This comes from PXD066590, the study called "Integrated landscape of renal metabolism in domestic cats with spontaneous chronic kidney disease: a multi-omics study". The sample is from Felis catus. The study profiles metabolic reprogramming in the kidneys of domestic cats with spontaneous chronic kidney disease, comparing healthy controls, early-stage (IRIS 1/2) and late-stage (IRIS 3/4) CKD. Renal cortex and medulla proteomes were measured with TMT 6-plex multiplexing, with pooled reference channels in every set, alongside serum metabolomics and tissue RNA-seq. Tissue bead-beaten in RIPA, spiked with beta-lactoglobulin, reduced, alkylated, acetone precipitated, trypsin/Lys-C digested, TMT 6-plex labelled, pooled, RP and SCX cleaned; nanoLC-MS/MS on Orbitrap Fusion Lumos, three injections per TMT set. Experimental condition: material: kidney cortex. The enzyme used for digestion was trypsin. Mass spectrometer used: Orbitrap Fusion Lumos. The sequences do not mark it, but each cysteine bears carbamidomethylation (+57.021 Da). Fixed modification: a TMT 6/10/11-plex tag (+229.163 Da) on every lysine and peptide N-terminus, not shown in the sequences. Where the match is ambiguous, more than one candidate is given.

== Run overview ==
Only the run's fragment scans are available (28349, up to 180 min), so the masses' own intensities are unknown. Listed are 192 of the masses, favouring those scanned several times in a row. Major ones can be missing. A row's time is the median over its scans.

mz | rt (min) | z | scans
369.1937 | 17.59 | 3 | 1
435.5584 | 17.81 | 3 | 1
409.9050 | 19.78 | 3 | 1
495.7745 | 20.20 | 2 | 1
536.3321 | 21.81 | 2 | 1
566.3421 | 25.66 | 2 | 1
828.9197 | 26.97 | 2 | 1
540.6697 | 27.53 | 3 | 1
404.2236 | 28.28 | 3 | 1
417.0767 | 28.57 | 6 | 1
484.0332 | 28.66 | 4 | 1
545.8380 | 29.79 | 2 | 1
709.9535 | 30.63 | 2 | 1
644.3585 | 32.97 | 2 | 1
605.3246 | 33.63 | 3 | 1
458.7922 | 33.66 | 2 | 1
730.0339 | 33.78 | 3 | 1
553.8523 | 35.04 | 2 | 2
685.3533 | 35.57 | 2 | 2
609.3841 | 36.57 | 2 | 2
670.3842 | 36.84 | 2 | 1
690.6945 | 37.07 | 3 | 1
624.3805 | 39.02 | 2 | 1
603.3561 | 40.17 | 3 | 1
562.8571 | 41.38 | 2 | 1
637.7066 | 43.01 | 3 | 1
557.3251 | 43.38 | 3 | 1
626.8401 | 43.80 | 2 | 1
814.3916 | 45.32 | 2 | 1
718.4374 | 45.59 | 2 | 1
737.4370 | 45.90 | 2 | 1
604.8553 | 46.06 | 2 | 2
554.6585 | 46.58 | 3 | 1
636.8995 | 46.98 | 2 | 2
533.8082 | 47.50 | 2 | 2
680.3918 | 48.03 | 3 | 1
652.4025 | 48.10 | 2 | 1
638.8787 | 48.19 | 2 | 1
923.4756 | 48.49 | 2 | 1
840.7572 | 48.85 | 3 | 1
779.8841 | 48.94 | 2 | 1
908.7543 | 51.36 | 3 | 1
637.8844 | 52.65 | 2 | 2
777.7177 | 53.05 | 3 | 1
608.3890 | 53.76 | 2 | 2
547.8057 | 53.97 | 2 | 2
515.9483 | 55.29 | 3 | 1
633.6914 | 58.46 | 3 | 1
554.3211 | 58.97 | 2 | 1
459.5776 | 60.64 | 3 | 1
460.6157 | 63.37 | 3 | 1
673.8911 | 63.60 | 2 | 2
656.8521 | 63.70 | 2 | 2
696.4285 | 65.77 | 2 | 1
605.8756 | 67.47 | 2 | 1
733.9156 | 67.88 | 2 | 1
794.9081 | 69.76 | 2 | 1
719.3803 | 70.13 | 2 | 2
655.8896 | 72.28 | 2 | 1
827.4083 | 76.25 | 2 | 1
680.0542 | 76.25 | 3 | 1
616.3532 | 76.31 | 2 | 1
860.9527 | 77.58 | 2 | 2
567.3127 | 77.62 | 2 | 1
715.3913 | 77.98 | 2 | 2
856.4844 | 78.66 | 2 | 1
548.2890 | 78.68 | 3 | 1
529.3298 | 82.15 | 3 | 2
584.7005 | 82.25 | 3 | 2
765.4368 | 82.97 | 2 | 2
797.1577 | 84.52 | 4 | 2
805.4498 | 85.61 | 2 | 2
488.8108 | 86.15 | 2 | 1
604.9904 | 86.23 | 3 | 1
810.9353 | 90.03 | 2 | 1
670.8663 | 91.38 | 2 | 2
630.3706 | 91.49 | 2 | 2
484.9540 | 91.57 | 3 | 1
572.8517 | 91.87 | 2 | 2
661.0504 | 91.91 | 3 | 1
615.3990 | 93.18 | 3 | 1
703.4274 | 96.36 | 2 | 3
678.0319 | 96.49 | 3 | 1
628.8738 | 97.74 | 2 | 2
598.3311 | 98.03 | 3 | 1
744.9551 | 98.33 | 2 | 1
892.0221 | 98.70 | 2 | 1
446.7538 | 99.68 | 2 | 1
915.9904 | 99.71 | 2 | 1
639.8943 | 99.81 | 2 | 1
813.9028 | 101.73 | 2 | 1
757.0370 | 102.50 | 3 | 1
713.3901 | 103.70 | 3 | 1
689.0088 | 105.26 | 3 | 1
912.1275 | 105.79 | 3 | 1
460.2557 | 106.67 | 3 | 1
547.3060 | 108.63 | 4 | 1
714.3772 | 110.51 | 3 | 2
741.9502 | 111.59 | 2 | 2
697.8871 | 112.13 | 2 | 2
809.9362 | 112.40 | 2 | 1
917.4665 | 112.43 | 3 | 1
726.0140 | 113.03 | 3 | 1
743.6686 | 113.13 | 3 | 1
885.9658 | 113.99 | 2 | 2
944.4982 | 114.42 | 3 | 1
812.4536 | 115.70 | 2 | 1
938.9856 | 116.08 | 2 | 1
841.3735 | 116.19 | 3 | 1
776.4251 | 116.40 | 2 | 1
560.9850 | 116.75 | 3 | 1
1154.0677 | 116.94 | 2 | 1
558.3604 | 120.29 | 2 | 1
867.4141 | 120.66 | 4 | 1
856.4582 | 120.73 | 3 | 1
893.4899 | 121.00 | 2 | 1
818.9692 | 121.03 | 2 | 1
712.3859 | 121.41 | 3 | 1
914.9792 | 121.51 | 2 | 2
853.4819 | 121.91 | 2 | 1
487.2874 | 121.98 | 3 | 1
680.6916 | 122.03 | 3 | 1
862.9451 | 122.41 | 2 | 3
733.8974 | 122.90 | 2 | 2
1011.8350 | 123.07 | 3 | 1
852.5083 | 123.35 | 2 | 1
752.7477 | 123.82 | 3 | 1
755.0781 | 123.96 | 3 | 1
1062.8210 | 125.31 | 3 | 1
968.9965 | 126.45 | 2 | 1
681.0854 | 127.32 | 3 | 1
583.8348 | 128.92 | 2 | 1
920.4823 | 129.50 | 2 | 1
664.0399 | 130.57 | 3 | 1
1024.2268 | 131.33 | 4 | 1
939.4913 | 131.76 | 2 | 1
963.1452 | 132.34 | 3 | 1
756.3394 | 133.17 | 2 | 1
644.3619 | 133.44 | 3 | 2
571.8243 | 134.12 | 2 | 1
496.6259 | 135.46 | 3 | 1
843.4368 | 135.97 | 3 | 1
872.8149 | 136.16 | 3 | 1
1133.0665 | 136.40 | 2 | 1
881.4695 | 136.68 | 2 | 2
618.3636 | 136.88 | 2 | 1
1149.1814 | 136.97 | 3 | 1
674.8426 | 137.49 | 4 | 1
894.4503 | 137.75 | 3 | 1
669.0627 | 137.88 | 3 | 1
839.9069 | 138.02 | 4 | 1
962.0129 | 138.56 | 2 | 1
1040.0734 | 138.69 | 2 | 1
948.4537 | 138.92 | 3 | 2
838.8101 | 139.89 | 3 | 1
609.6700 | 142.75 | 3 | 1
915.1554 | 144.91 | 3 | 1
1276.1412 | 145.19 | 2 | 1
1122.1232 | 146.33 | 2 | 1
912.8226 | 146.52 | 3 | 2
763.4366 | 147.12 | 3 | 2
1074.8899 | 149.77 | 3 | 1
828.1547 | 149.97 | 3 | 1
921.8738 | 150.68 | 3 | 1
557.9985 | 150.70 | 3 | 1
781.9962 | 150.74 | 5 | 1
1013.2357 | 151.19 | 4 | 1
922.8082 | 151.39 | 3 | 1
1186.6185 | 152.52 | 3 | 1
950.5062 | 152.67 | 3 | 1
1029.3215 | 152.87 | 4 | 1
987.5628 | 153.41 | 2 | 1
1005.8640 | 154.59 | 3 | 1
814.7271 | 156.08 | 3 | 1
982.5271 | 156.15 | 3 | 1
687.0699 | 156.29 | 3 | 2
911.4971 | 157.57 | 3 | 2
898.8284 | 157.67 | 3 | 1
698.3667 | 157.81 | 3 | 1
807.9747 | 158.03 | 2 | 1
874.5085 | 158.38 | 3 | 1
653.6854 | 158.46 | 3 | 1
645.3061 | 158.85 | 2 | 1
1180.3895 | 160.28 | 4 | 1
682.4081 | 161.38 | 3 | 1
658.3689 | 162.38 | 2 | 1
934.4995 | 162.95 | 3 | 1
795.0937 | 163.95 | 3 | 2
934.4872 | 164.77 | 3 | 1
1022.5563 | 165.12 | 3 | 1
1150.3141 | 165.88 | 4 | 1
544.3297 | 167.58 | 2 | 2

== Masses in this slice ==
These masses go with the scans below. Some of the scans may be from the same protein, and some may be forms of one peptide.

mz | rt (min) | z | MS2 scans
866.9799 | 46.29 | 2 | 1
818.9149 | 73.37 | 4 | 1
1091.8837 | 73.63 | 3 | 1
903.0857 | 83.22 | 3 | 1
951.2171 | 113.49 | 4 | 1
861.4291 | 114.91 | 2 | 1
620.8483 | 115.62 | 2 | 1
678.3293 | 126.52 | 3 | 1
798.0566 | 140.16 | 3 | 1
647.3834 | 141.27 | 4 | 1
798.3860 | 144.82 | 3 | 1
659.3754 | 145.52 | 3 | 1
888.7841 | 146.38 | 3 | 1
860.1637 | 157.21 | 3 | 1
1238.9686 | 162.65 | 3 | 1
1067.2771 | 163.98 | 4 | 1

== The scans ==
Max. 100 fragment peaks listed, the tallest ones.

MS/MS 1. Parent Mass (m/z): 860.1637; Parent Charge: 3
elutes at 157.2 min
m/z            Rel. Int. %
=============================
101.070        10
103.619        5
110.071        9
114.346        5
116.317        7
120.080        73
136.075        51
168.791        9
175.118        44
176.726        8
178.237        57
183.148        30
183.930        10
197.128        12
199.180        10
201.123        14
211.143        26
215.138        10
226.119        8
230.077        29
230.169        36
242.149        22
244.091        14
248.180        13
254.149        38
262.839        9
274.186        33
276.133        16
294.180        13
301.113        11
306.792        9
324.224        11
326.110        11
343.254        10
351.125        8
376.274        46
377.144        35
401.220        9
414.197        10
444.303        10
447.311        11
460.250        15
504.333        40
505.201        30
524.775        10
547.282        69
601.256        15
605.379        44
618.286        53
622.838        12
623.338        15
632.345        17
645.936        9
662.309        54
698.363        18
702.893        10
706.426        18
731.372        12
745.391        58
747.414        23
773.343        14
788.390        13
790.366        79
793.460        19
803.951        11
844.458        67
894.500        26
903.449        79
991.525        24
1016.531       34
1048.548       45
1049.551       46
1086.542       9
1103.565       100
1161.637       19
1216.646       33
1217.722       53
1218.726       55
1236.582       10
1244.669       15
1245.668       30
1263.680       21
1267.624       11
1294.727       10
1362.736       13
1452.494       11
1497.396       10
Peptide candidates:
  LTGEDVFGITVPLITSTTGAK, confident
Annotated peaks: imm F (120.080) | cleaved tag (230.169) | int. PLI (324.224) | b1 (343.254) | y1 (376.274) | b2 (444.303) | y2 (447.311) | y3 (504.333) | y4 (605.379) | y5 (706.426) | b5 (745.391) | y6 (793.460) | b6 (844.458) | y7 (894.500) | b7 (991.525) | b8 (1048.548) | b8 iso1 (1049.551) | b9 (1161.637) | y10 (1217.722) | y10 iso1 (1218.726) | b10-H2O (1244.669)

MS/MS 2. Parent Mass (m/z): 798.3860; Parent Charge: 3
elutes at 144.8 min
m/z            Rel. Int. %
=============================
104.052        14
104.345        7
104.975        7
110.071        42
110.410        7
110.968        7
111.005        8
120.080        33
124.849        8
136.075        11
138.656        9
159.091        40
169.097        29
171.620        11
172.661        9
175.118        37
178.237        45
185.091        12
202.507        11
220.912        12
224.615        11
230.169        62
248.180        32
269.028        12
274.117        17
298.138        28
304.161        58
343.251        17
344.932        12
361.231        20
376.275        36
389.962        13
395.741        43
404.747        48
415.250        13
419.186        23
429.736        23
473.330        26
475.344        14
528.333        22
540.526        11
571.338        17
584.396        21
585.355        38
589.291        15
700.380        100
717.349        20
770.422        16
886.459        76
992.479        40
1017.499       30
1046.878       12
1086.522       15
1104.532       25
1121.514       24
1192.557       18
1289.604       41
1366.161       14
Peptide candidates:
  GQLGN(+0.98)WMSPAEFQQAVDER, confident
Annotated peaks: imm M (104.052) | imm F (120.080) | imm W (159.091) | int. PA (169.097) | y1 (175.118) | int. SP (185.091) | cleaved tag (230.169) | int. PAE (298.138) | y2 (304.161) | b2 (415.250) | y3 (419.186) | b3 (528.333) | b4 (585.355) | y5 (589.291) | b5 (700.380) | y6 (717.349) | b6 (886.459) | y8 (992.479) | b7 (1017.499) | b8-H2O (1086.522) | b8 (1104.532) | y9 (1121.514) | y10 (1192.557) | y11 (1289.604)

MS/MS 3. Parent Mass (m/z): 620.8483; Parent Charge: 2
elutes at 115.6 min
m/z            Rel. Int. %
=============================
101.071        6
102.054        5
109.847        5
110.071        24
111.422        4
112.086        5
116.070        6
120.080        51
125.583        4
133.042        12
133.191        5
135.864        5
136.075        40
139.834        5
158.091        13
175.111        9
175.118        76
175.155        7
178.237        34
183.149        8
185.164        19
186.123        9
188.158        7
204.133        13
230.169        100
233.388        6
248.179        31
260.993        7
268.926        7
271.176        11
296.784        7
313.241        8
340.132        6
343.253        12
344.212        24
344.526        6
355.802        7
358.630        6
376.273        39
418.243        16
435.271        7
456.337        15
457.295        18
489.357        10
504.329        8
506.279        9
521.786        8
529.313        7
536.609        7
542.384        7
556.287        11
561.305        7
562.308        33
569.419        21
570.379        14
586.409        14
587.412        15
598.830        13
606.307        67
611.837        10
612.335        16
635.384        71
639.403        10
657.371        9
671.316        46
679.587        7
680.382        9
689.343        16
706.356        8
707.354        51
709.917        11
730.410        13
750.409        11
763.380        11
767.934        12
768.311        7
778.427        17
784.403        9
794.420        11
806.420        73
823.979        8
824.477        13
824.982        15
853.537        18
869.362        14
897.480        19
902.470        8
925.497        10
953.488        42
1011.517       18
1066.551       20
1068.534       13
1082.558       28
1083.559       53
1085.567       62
Peptide candidates:
  NFDTVFLR, confident
Annotated peaks: imm R-NH3 (112.086) | imm F (120.080) | y1-NH3 (158.091) | y1 (175.118) | cleaved tag (230.169) | y2-NH3 (271.176) | b1 (344.212) | y3-NH3 (418.243) | y3 (435.271) | b3 (606.307) | precursor-H2O++ (611.837) | precursor-NH3++ (612.335) | y5 (635.384) | b4-H2O (689.343) | b4 (707.354) | y6 (750.409) | a5 (778.427) | b5 (806.420) | y7 (897.480) | a6 (925.497) | b6 (953.488)

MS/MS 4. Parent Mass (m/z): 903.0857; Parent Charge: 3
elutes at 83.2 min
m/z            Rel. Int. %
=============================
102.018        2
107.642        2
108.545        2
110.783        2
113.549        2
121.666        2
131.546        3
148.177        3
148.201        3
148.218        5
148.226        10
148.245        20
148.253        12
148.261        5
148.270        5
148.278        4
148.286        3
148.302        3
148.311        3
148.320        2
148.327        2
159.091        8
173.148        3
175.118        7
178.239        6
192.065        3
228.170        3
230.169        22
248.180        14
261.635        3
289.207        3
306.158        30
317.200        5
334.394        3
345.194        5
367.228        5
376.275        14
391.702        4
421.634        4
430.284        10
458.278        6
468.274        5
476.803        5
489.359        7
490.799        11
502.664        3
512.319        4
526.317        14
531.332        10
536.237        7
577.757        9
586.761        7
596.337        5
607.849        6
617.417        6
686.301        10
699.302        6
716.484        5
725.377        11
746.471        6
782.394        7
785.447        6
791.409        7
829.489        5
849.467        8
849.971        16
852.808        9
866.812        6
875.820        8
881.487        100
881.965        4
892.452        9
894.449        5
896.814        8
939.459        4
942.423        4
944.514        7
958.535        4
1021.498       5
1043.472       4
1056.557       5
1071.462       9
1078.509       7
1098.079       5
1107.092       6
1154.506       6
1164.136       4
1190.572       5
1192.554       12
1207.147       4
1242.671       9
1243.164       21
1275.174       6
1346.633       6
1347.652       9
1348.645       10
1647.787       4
Peptide candidates: unassigned
Seems to contain ions of: HTQEGCETWGVNGETGTLVDMR/3 at m/z 902.75, with y1 (175.118) | y2 (306.158) | b2 (468.274) | b3 (596.337) | b4 (725.377) | b5 (782.394) | y7 (791.409) | y8 (892.452) | y9 (1021.498) | y13 (1348.645)

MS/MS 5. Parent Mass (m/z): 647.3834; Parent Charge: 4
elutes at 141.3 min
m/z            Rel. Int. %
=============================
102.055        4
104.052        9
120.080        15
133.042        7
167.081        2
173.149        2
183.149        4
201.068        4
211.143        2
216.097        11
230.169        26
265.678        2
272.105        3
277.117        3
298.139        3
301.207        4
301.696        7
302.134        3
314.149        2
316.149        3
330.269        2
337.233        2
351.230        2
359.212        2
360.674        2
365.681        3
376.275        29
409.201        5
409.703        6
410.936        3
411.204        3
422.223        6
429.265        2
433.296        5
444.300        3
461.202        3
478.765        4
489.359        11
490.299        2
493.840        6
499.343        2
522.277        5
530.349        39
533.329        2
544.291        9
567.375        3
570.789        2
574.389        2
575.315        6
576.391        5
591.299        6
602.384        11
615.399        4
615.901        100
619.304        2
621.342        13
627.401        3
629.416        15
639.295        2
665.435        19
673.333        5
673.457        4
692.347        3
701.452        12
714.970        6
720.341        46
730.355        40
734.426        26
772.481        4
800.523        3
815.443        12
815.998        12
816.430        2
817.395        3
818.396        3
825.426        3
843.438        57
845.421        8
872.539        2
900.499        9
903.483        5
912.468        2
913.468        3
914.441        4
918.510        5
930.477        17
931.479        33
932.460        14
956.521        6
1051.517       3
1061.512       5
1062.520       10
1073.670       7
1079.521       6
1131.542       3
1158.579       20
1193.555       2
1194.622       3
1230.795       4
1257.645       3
Peptide candidates:
  AQDEGLLSDVVPFKVPGK, confident
Annotated peaks: imm E (102.055) | imm F (120.080) | cleaved tag (230.169) | y3++ (265.678) | int. LSD-H2O (298.139) | b1 (301.207) | int. SDV (302.134) | int. LSD (316.149) | y1 (376.275) | y7+++ (410.936) | b2 (429.265) | y2 (433.296) | y5++ (493.840) | y3 (530.349) | b3 (544.291) | y6++ (567.375) | int. PFK (602.384) | y7++ (615.901) | y4 (629.416) | y8++ (665.435) | b4 (673.333) | int. VPFK (701.452) | y9++ (714.970) | b5 (730.355) | y10++ (772.481) | a6 (815.443) | y11++ (815.998) | b6-H2O (825.426) | b6 (843.438) | y12++ (872.539) | b7 (956.521) | b9 (1158.579) | y7 (1230.795) | b10 (1257.645)

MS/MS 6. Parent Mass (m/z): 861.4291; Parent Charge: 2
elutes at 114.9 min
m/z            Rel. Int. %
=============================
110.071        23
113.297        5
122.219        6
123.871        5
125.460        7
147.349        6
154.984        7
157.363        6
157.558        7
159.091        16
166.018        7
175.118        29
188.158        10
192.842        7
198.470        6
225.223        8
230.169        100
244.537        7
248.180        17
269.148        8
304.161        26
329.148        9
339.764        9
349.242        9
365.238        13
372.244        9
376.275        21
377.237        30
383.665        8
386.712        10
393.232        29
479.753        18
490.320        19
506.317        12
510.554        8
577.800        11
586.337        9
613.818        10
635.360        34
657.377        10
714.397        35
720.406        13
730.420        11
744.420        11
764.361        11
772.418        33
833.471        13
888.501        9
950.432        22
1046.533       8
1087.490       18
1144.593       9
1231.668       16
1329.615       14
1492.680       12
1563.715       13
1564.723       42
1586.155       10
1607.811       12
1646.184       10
Peptide candidates:
  YLEHWLSMEER, confident
Annotated peaks: imm H (110.071) | imm W (159.091) | y1 (175.118) | cleaved tag (230.169) | y2 (304.161) | a1 (365.238) | b1 (393.232) | b5++ (479.753) | b2 (506.317) | b3 (635.360) | a4 (744.420) | y6 (764.361) | b4 (772.418) | y7 (950.432) | y8 (1087.490) | y10 (1329.615)

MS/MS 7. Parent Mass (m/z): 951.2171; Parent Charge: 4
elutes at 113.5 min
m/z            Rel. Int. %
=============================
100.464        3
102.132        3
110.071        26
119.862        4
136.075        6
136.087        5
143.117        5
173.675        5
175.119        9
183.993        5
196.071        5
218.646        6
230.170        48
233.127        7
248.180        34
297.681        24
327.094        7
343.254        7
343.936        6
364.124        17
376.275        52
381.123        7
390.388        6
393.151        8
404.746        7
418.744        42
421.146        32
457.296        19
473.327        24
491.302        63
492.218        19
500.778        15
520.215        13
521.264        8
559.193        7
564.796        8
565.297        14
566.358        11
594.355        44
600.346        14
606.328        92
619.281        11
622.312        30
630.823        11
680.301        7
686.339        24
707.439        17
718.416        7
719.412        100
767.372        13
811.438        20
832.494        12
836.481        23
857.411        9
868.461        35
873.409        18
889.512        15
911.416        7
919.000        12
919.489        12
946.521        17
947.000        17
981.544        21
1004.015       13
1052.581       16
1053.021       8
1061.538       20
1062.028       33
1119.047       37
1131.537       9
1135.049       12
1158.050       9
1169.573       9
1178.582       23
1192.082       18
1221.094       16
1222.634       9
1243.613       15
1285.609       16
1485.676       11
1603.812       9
Peptide candidates:
  INHLEYEDQYKDDN(+0.98)FGEGNDGGILDDK, possible
  INHLEYEDQYKDDNFGEGNDGGILDDK with an M+1 precursor, possible
The 1 Da shift has two readings: isotope or deamidation.
Annotated peaks, assuming the first: imm H (110.071) | imm Y (136.075) | cleaved tag (230.170) | b3++ (297.681) | b1 (343.254) | y1 (376.275) | b5++ (418.744) | b2 (457.296) | y2 (491.302) | b7++ (564.796) | a3 (566.358) | b3 (594.355) | y3 (606.328) | b8++ (622.312) | b9++ (686.339) | b4 (707.439) | y4 (719.412) | y5 (832.494) | b5 (836.481) | b17+++ (857.411) | y6 (889.512) | b12++ (1004.015) | b13-NH3++ (1053.021) | b14++ (1119.047) | b16++ (1221.094) | b8 (1243.613) | b17++ (1285.609) | b22++ (1485.676)

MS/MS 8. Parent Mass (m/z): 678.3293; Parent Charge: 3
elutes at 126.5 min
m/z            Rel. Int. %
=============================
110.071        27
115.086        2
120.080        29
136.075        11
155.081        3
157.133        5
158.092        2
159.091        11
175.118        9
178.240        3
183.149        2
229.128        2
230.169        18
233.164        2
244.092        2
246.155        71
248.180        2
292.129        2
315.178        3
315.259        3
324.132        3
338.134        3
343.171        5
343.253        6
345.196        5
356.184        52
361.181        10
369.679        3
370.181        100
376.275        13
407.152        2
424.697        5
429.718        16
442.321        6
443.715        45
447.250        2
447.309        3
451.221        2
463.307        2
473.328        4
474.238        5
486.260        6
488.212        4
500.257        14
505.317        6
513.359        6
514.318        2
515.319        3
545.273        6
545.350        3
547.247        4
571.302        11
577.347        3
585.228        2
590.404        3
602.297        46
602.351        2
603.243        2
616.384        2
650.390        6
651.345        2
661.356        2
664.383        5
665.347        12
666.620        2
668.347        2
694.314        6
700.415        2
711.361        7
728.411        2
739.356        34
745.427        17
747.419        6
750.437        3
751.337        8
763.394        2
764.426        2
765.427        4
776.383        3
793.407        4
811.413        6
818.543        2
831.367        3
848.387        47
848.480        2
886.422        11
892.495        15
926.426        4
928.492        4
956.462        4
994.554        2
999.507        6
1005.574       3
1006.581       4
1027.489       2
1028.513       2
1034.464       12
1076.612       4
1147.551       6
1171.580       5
Peptide candidates:
  DEAGHFLWPGFGEN(+0.98)AR, confident
Annotated peaks: imm H (110.071) | imm F (120.080) | int. PG (155.081) | y1-NH3 (158.092) | imm W (159.091) | y1 (175.118) | y2-NH3 (229.128) | cleaved tag (230.169) | y2 (246.155) | y3-H2O (343.171) | b1 (345.196) | y3 (361.181) | b5++ (370.181) | y8++ (424.697) | b6++ (443.715) | b2 (474.238) | int. PGFGE (488.212) | b7++ (500.257) | b3 (545.273) | y5 (547.247) | b4 (602.297) | int. PGFGEN(+0.98) (603.243) | y6 (694.314) | a5 (711.361) | b5 (739.356) | y7 (751.337) | y8-NH3 (831.367) | y8 (848.387) | b6 (886.422) | b7 (999.507) | y9 (1034.464) | y10 (1147.551)

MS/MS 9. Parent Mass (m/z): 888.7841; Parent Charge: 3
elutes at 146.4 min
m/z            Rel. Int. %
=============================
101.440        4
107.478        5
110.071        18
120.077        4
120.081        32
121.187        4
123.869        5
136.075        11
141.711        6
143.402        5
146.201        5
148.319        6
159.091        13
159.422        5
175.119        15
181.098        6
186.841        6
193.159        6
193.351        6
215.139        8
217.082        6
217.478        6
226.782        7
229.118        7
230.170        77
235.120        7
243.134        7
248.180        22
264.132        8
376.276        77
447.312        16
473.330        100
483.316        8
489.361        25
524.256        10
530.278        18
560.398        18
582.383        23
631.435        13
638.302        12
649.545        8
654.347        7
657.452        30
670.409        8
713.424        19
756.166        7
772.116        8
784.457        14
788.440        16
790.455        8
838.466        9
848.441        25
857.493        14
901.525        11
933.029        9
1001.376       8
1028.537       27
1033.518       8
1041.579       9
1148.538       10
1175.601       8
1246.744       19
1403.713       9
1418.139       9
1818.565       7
Peptide candidates:
  GPVVMAEDFLDIN(+0.98)GQPINPHDR, likely
  GPVVMAEDFLDINGQPINPHDR with an M+1 precursor, unlikely
The 1 Da shift has two readings: isotope or deamidation.
Annotated peaks, assuming the first: imm H (110.071) | imm F (120.081) | y1 (175.119) | cleaved tag (230.170) | b3 (483.316) | y4 (524.256) | b4 (582.383) | y5 (638.302) | b5 (713.424) | b6 (784.457) | y7 (848.441) | b8 (1028.537) | y9 (1033.518) | y10 (1148.538) | b9 (1175.601) | b11 (1403.713)

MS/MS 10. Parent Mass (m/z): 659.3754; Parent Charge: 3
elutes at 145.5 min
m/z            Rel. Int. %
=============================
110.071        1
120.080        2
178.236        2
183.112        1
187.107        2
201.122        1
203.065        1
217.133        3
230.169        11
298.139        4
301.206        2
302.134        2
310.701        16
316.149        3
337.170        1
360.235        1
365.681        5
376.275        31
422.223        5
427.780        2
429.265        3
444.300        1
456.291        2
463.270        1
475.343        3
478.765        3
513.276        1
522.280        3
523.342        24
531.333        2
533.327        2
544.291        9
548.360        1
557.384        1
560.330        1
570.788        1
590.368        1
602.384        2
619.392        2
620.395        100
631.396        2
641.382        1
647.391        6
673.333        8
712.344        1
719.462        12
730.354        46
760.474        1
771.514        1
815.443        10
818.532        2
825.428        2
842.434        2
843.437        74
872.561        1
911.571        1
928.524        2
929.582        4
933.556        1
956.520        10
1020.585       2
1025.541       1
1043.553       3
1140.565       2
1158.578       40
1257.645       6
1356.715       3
Relative to scan 5, this peptide measures about 610.40 Da lighter. Shared peaks include that scan's b3, b4, b5, b6, b7, b9, b10 and y1. Moved by the same mass, divided by the ion's charge: scan 5's y7 to 620.395 (y3 here), y7++ to 310.701 (y3++ here), y8++ to 360.235 (y4++ here).
Peptide candidates:
  AQDEGLLSDVVPFK, confident
Annotated peaks: imm F (120.080) | int. LS-H2O (183.112) | int. LS (201.122) | int. SD (203.065) | cleaved tag (230.169) | int. LSD-H2O (298.139) | b1 (301.206) | int. SDV (302.134) | y3++ (310.701) | int. LSD (316.149) | y4++ (360.235) | y1 (376.275) | b2 (429.265) | y2 (523.342) | b3 (544.291) | y3-H2O (602.384) | y3 (620.395) | b4 (673.333) | b5-H2O (712.344) | y4 (719.462) | b5 (730.354) | a6 (815.443) | y5 (818.532) | b6-H2O (825.428) | b6 (843.437) | a7 (928.524) | y6 (933.556) | b7 (956.520) | y7 (1020.585) | b8-H2O (1025.541) | b8 (1043.553) | b9-H2O (1140.565) | b9 (1158.578) | b10 (1257.645) | b11 (1356.715)

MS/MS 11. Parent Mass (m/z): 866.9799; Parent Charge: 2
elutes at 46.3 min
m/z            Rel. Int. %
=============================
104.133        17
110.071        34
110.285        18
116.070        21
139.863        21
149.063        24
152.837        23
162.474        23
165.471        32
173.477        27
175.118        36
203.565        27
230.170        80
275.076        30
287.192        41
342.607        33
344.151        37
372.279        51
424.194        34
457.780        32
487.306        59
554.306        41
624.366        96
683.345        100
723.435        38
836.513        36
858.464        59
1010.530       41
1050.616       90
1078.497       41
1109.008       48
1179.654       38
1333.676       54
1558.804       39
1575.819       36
Peptide candidates:
  GISHVIVDEIHER, confident
Annotated peaks: imm H (110.071) | y1 (175.118) | cleaved tag (230.170) | b1 (287.192) | a2 (372.279) | y3-NH3 (424.194) | b3 (487.306) | y4 (554.306) | b4 (624.366) | y5 (683.345) | b5 (723.435) | b6 (836.513) | precursor-NH3++ (858.464) | y8 (1010.530) | b8 (1050.616) | b9 (1179.654) | y11 (1333.676)

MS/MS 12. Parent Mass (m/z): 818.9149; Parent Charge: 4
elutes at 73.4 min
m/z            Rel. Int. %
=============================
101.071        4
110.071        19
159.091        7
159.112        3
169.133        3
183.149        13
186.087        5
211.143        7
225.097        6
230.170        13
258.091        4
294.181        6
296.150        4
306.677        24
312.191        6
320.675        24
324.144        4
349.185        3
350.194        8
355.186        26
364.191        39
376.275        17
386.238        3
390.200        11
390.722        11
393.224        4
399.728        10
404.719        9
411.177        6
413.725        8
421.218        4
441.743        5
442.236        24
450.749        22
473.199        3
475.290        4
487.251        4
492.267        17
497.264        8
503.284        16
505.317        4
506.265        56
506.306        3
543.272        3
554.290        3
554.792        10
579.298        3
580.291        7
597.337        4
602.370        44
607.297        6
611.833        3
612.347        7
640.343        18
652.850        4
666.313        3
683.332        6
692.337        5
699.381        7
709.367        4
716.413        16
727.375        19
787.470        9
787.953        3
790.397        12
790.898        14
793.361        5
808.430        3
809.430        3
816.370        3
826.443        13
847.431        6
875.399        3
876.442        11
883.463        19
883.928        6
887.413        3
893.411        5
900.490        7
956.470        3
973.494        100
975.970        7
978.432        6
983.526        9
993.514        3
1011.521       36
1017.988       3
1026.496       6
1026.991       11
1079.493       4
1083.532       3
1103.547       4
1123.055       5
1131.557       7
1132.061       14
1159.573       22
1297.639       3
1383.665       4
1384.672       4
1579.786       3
Peptide candidates:
  CLHSVGQPLTGQGEPVSHWPCNPEK, confident
Annotated peaks: imm Q (101.071) | imm H (110.071) | imm W (159.091) | int. PL-CO (183.149) | int. GQ (186.087) | int. PL (211.143) | int. HS (225.097) | cleaved tag (230.170) | int. PC (258.091) | int. PLT-H2O (294.181) | int. HW-CO (296.150) | int. PLT (312.191) | b3++ (320.675) | int. HW (324.144) | y4-NH3++ (350.194) | b4-H2O++ (355.186) | b4++ (364.191) | y1 (376.275) | b1 (390.200) | b5-H2O++ (404.719) | int. SHW (411.177) | b5++ (413.725) | int. PVSH (421.218) | b6++ (442.236) | a2 (475.290) | y6++ (487.251) | b7-H2O++ (497.264) | b2 (503.284) | y2 (505.317) | b7++ (506.265) | int. PLTGQG (554.290) | b8++ (554.792) | y7++ (580.291) | y3 (602.370) | int. PVSHW (607.297) | a3 (612.347) | b3 (640.343) | b10-H2O++ (652.850) | y9-H2O++ (683.332) | y9++ (692.337) | y4-NH3 (699.381) | b4-H2O (709.367) | y4 (716.413) | b4 (727.375) | y11++ (790.397) | y11++ iso1 (790.898) | b5-H2O (808.430) | b5-H2O iso1 (809.430) | b5 (826.443) | b14++ (847.431) | y5 (876.442) | b6 (883.463) | y6-NH3 (956.470) | y6 (973.494) | y15++ (975.970) | a7 (983.526) | b7-H2O (993.514) | b7 (1011.521) | y16-NH3++ (1017.988) | y16++ (1026.496) | y16++ iso1 (1026.991) | y18-NH3++ (1123.055) | y18++ (1131.557) | y18++ iso1 (1132.061) | y7 (1159.573) | y9 (1383.665) | b23++ (1384.672) | y11 (1579.786)

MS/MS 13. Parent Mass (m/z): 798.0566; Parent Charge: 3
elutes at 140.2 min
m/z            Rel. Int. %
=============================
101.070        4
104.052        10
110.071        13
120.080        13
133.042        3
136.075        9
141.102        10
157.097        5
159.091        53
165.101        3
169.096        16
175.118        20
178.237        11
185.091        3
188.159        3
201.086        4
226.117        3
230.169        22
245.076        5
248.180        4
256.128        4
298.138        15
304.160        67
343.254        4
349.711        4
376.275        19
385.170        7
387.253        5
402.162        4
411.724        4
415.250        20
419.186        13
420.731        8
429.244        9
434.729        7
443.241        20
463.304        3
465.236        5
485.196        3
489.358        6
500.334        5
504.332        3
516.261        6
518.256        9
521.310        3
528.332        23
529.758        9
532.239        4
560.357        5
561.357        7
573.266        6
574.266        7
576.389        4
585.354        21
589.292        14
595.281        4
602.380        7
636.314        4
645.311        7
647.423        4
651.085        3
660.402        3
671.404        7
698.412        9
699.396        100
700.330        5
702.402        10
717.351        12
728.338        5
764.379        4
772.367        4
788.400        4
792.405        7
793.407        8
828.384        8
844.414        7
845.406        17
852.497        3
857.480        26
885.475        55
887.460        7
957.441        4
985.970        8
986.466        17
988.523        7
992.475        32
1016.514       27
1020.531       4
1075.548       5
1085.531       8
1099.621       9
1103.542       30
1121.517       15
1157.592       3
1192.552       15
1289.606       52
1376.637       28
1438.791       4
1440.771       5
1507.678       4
Relative to scan 2, this peptide measures about 0.99 Da lighter. The peaks in common include scan 2's y2, y3, y5, y6, y8, y9, y10 and y11. Moved by the same mass: that scan's b5 to 699.396, b6 to 885.475, b7 to 1016.514, b8 to 1103.542.
Peptide candidates:
  GQLGNWMSPAEFQQAVDER, confident
Annotated peaks: imm Q (101.070) | imm M (104.052) | imm F (120.080) | int. PA-CO (141.102) | int. SP-CO (157.097) | imm W (159.091) | int. PA (169.096) | y1 (175.118) | int. SP (185.091) | int. AE (201.086) | cleaved tag (230.169) | int. DE (245.076) | int. SPA (256.128) | int. PAE (298.138) | y2 (304.160) | int. SPAE (385.170) | a2 (387.253) | y3-NH3 (402.162) | b2 (415.250) | y3 (419.186) | a3 (500.334) | y4 (518.256) | b3 (528.332) | int. PAEFQ (573.266) | b4 (585.354) | y5 (589.292) | y11++ (645.311) | a5 (671.404) | b5 (699.396) | y6-NH3 (700.330) | y6 (717.351) | y7-NH3 (828.384) | y7 (845.406) | a6 (857.480) | b6 (885.475) | a7 (988.523) | y8 (992.475) | b7 (1016.514) | a8 (1075.548) | b8-H2O (1085.531) | b8 (1103.542) | y9 (1121.517) | y10 (1192.552) | y11 (1289.606) | y12 (1376.637) | y13 (1507.678)

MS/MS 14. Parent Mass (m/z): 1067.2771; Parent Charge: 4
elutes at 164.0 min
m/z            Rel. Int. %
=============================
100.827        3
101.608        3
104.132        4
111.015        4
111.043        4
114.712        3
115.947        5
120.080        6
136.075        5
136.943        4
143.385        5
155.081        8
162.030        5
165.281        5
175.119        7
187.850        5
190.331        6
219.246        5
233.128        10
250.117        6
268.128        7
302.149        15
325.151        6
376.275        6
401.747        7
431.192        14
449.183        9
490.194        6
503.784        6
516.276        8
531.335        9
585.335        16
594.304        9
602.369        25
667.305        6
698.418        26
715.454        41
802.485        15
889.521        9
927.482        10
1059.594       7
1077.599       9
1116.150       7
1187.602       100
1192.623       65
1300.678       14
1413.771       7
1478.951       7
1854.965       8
Peptide candidates:
  TLSAISSSTDPTSYEGFGPFM(+15.99)PGFEIIPYNDLPALER with an M+1 precursor, possible
  TLSAISSSTDPTSYEGFGPFMP(+15.99)GFEIIPYNDLPALER with an M+1 precursor, unlikely
The doubt is over which residue is modified.
Annotated peaks, assuming the first: imm F (120.080) | imm Y (136.075) | int. GP (155.081) | y1 (175.119) | int. FGP (302.149) | int. PGFE (431.192) | int. GPFM(+15.99) (449.183) | int. PYND (490.194) | b3 (531.335) | y5 (585.335) | y10++ (594.304) | b4 (602.369) | y6 (698.418) | b5 (715.454) | b6 (802.485) | b7 (889.521) | y8 (927.482) | b9-H2O (1059.594) | b9 (1077.599) | y10 (1187.602) | b10 (1192.623) | y11 (1300.678) | y12 (1413.771)

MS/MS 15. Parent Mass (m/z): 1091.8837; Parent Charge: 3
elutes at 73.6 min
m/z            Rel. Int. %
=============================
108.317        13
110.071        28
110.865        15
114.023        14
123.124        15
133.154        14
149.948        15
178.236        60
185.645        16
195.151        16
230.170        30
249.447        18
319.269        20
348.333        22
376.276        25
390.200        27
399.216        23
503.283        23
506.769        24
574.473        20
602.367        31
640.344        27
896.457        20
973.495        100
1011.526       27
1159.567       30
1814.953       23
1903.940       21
Peptide candidates:
  CLHSVGQPLTGQGEPVSHWPCNPEK with an M+1 precursor, probable
Annotated peaks: imm H (110.071) | cleaved tag (230.170) | y1 (376.276) | b1 (390.200) | b2 (503.283) | y3 (602.367) | b3 (640.344) | y6 (973.495) | b7 (1011.526) | y7 (1159.567)

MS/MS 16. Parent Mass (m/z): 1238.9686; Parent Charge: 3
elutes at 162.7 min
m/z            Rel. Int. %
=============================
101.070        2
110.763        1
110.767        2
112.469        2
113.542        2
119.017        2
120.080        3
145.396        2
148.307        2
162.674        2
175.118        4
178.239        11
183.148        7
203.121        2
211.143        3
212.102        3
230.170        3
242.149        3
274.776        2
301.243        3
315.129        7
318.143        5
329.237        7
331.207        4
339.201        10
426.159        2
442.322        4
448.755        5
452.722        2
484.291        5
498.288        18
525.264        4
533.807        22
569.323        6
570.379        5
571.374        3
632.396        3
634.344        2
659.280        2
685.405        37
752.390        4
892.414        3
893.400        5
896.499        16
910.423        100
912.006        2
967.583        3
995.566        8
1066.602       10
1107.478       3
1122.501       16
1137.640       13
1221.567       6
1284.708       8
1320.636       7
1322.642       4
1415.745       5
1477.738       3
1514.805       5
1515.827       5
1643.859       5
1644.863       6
Peptide candidates:
  VLQDPNVAAFMVEPIQGEAGVVVPDPGYMMGVR, confident
Annotated peaks: imm Q (101.070) | imm F (120.080) | y1 (175.118) | int. PI-CO (183.148) | int. PI (211.143) | int. PN (212.102) | cleaved tag (230.170) | int. LQ (242.149) | a1 (301.243) | int. QGE (315.129) | int. PGY (318.143) | b1 (329.237) | y3 (331.207) | int. PIQ (339.201) | b2 (442.322) | int. PIQGE (525.264) | b3 (570.379) | b4 (685.405) | y8-NH3 (893.400) | b6 (896.499) | y8 (910.423) | b7 (995.566) | b8 (1066.602) | y10 (1122.501) | b9 (1137.640) | y11 (1221.567) | b10 (1284.708) | y12 (1320.636) | b11 (1415.745) | b12 (1514.805) | b13 (1643.859) | b13 iso1 (1644.863)

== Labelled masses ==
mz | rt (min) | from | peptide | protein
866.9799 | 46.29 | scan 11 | GISHVIVDEIHER | DHX9
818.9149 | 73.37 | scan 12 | CLHSVGQPLTGQGEPVSHWPCNPEK | PCK2
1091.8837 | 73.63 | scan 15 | CLHSVGQPLTGQGEPVSHWPCNPEK with an M+1 precursor | PCK2
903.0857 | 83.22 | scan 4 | unknown | -
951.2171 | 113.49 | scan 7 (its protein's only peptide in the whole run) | INHLEYEDQYKDDN(+0.98)FGEGNDGGILDDK (uncertain) | RAD21 (rests on one peptide)
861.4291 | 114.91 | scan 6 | YLEHWLSMEER | PCK2
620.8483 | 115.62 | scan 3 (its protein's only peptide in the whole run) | NFDTVFLR | AFG1L (rests on one peptide)
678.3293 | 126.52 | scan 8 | DEAGHFLWPGFGEN(+0.98)AR | PCK2
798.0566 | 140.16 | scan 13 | GQLGNWMSPAEFQQAVDER | PCK2
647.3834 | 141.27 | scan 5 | AQDEGLLSDVVPFKVPGK | HADHB
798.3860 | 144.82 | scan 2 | GQLGN(+0.98)WMSPAEFQQAVDER | PCK2
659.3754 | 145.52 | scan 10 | AQDEGLLSDVVPFK | HADHB
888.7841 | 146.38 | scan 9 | GPVVMAEDFLDIN(+0.98)GQPINPHDR (uncertain) | ATP6V1B1
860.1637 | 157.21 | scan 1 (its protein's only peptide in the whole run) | LTGEDVFGITVPLITSTTGAK | YARS2 (rests on one peptide)
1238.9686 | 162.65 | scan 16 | VLQDPNVAAFMVEPIQGEAGVVVPDPGYMMGVR | OAT
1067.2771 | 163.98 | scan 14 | TLSAISSSTDPTSYEGFGPFM(+15.99)PGFEIIPYNDLPALER with an M+1 precursor (site uncertain) | OAT

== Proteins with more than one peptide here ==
- Scans 2, 6, 8, 12, 13 and 15: 4 peptides of phosphoenolpyruvate carboxykinase (GTP) (PCK2, A0ABI7ZXR9). These scans cover residues 129-147, 210-234, 511-521 and 538-553 of its 640 residues.
- Scans 5 and 10: 2 peptides of Trifunctional enzyme subunit beta, mitochondrial (HADHB, A0ABI7XL76). These scans cover residues 290-307 of its 509 residues.
- Scans 14 and 16: 2 peptides of Ornithine aminotransferase (OAT, A0ABI7WPF8). These scans cover residues 181-250 of its 439 residues.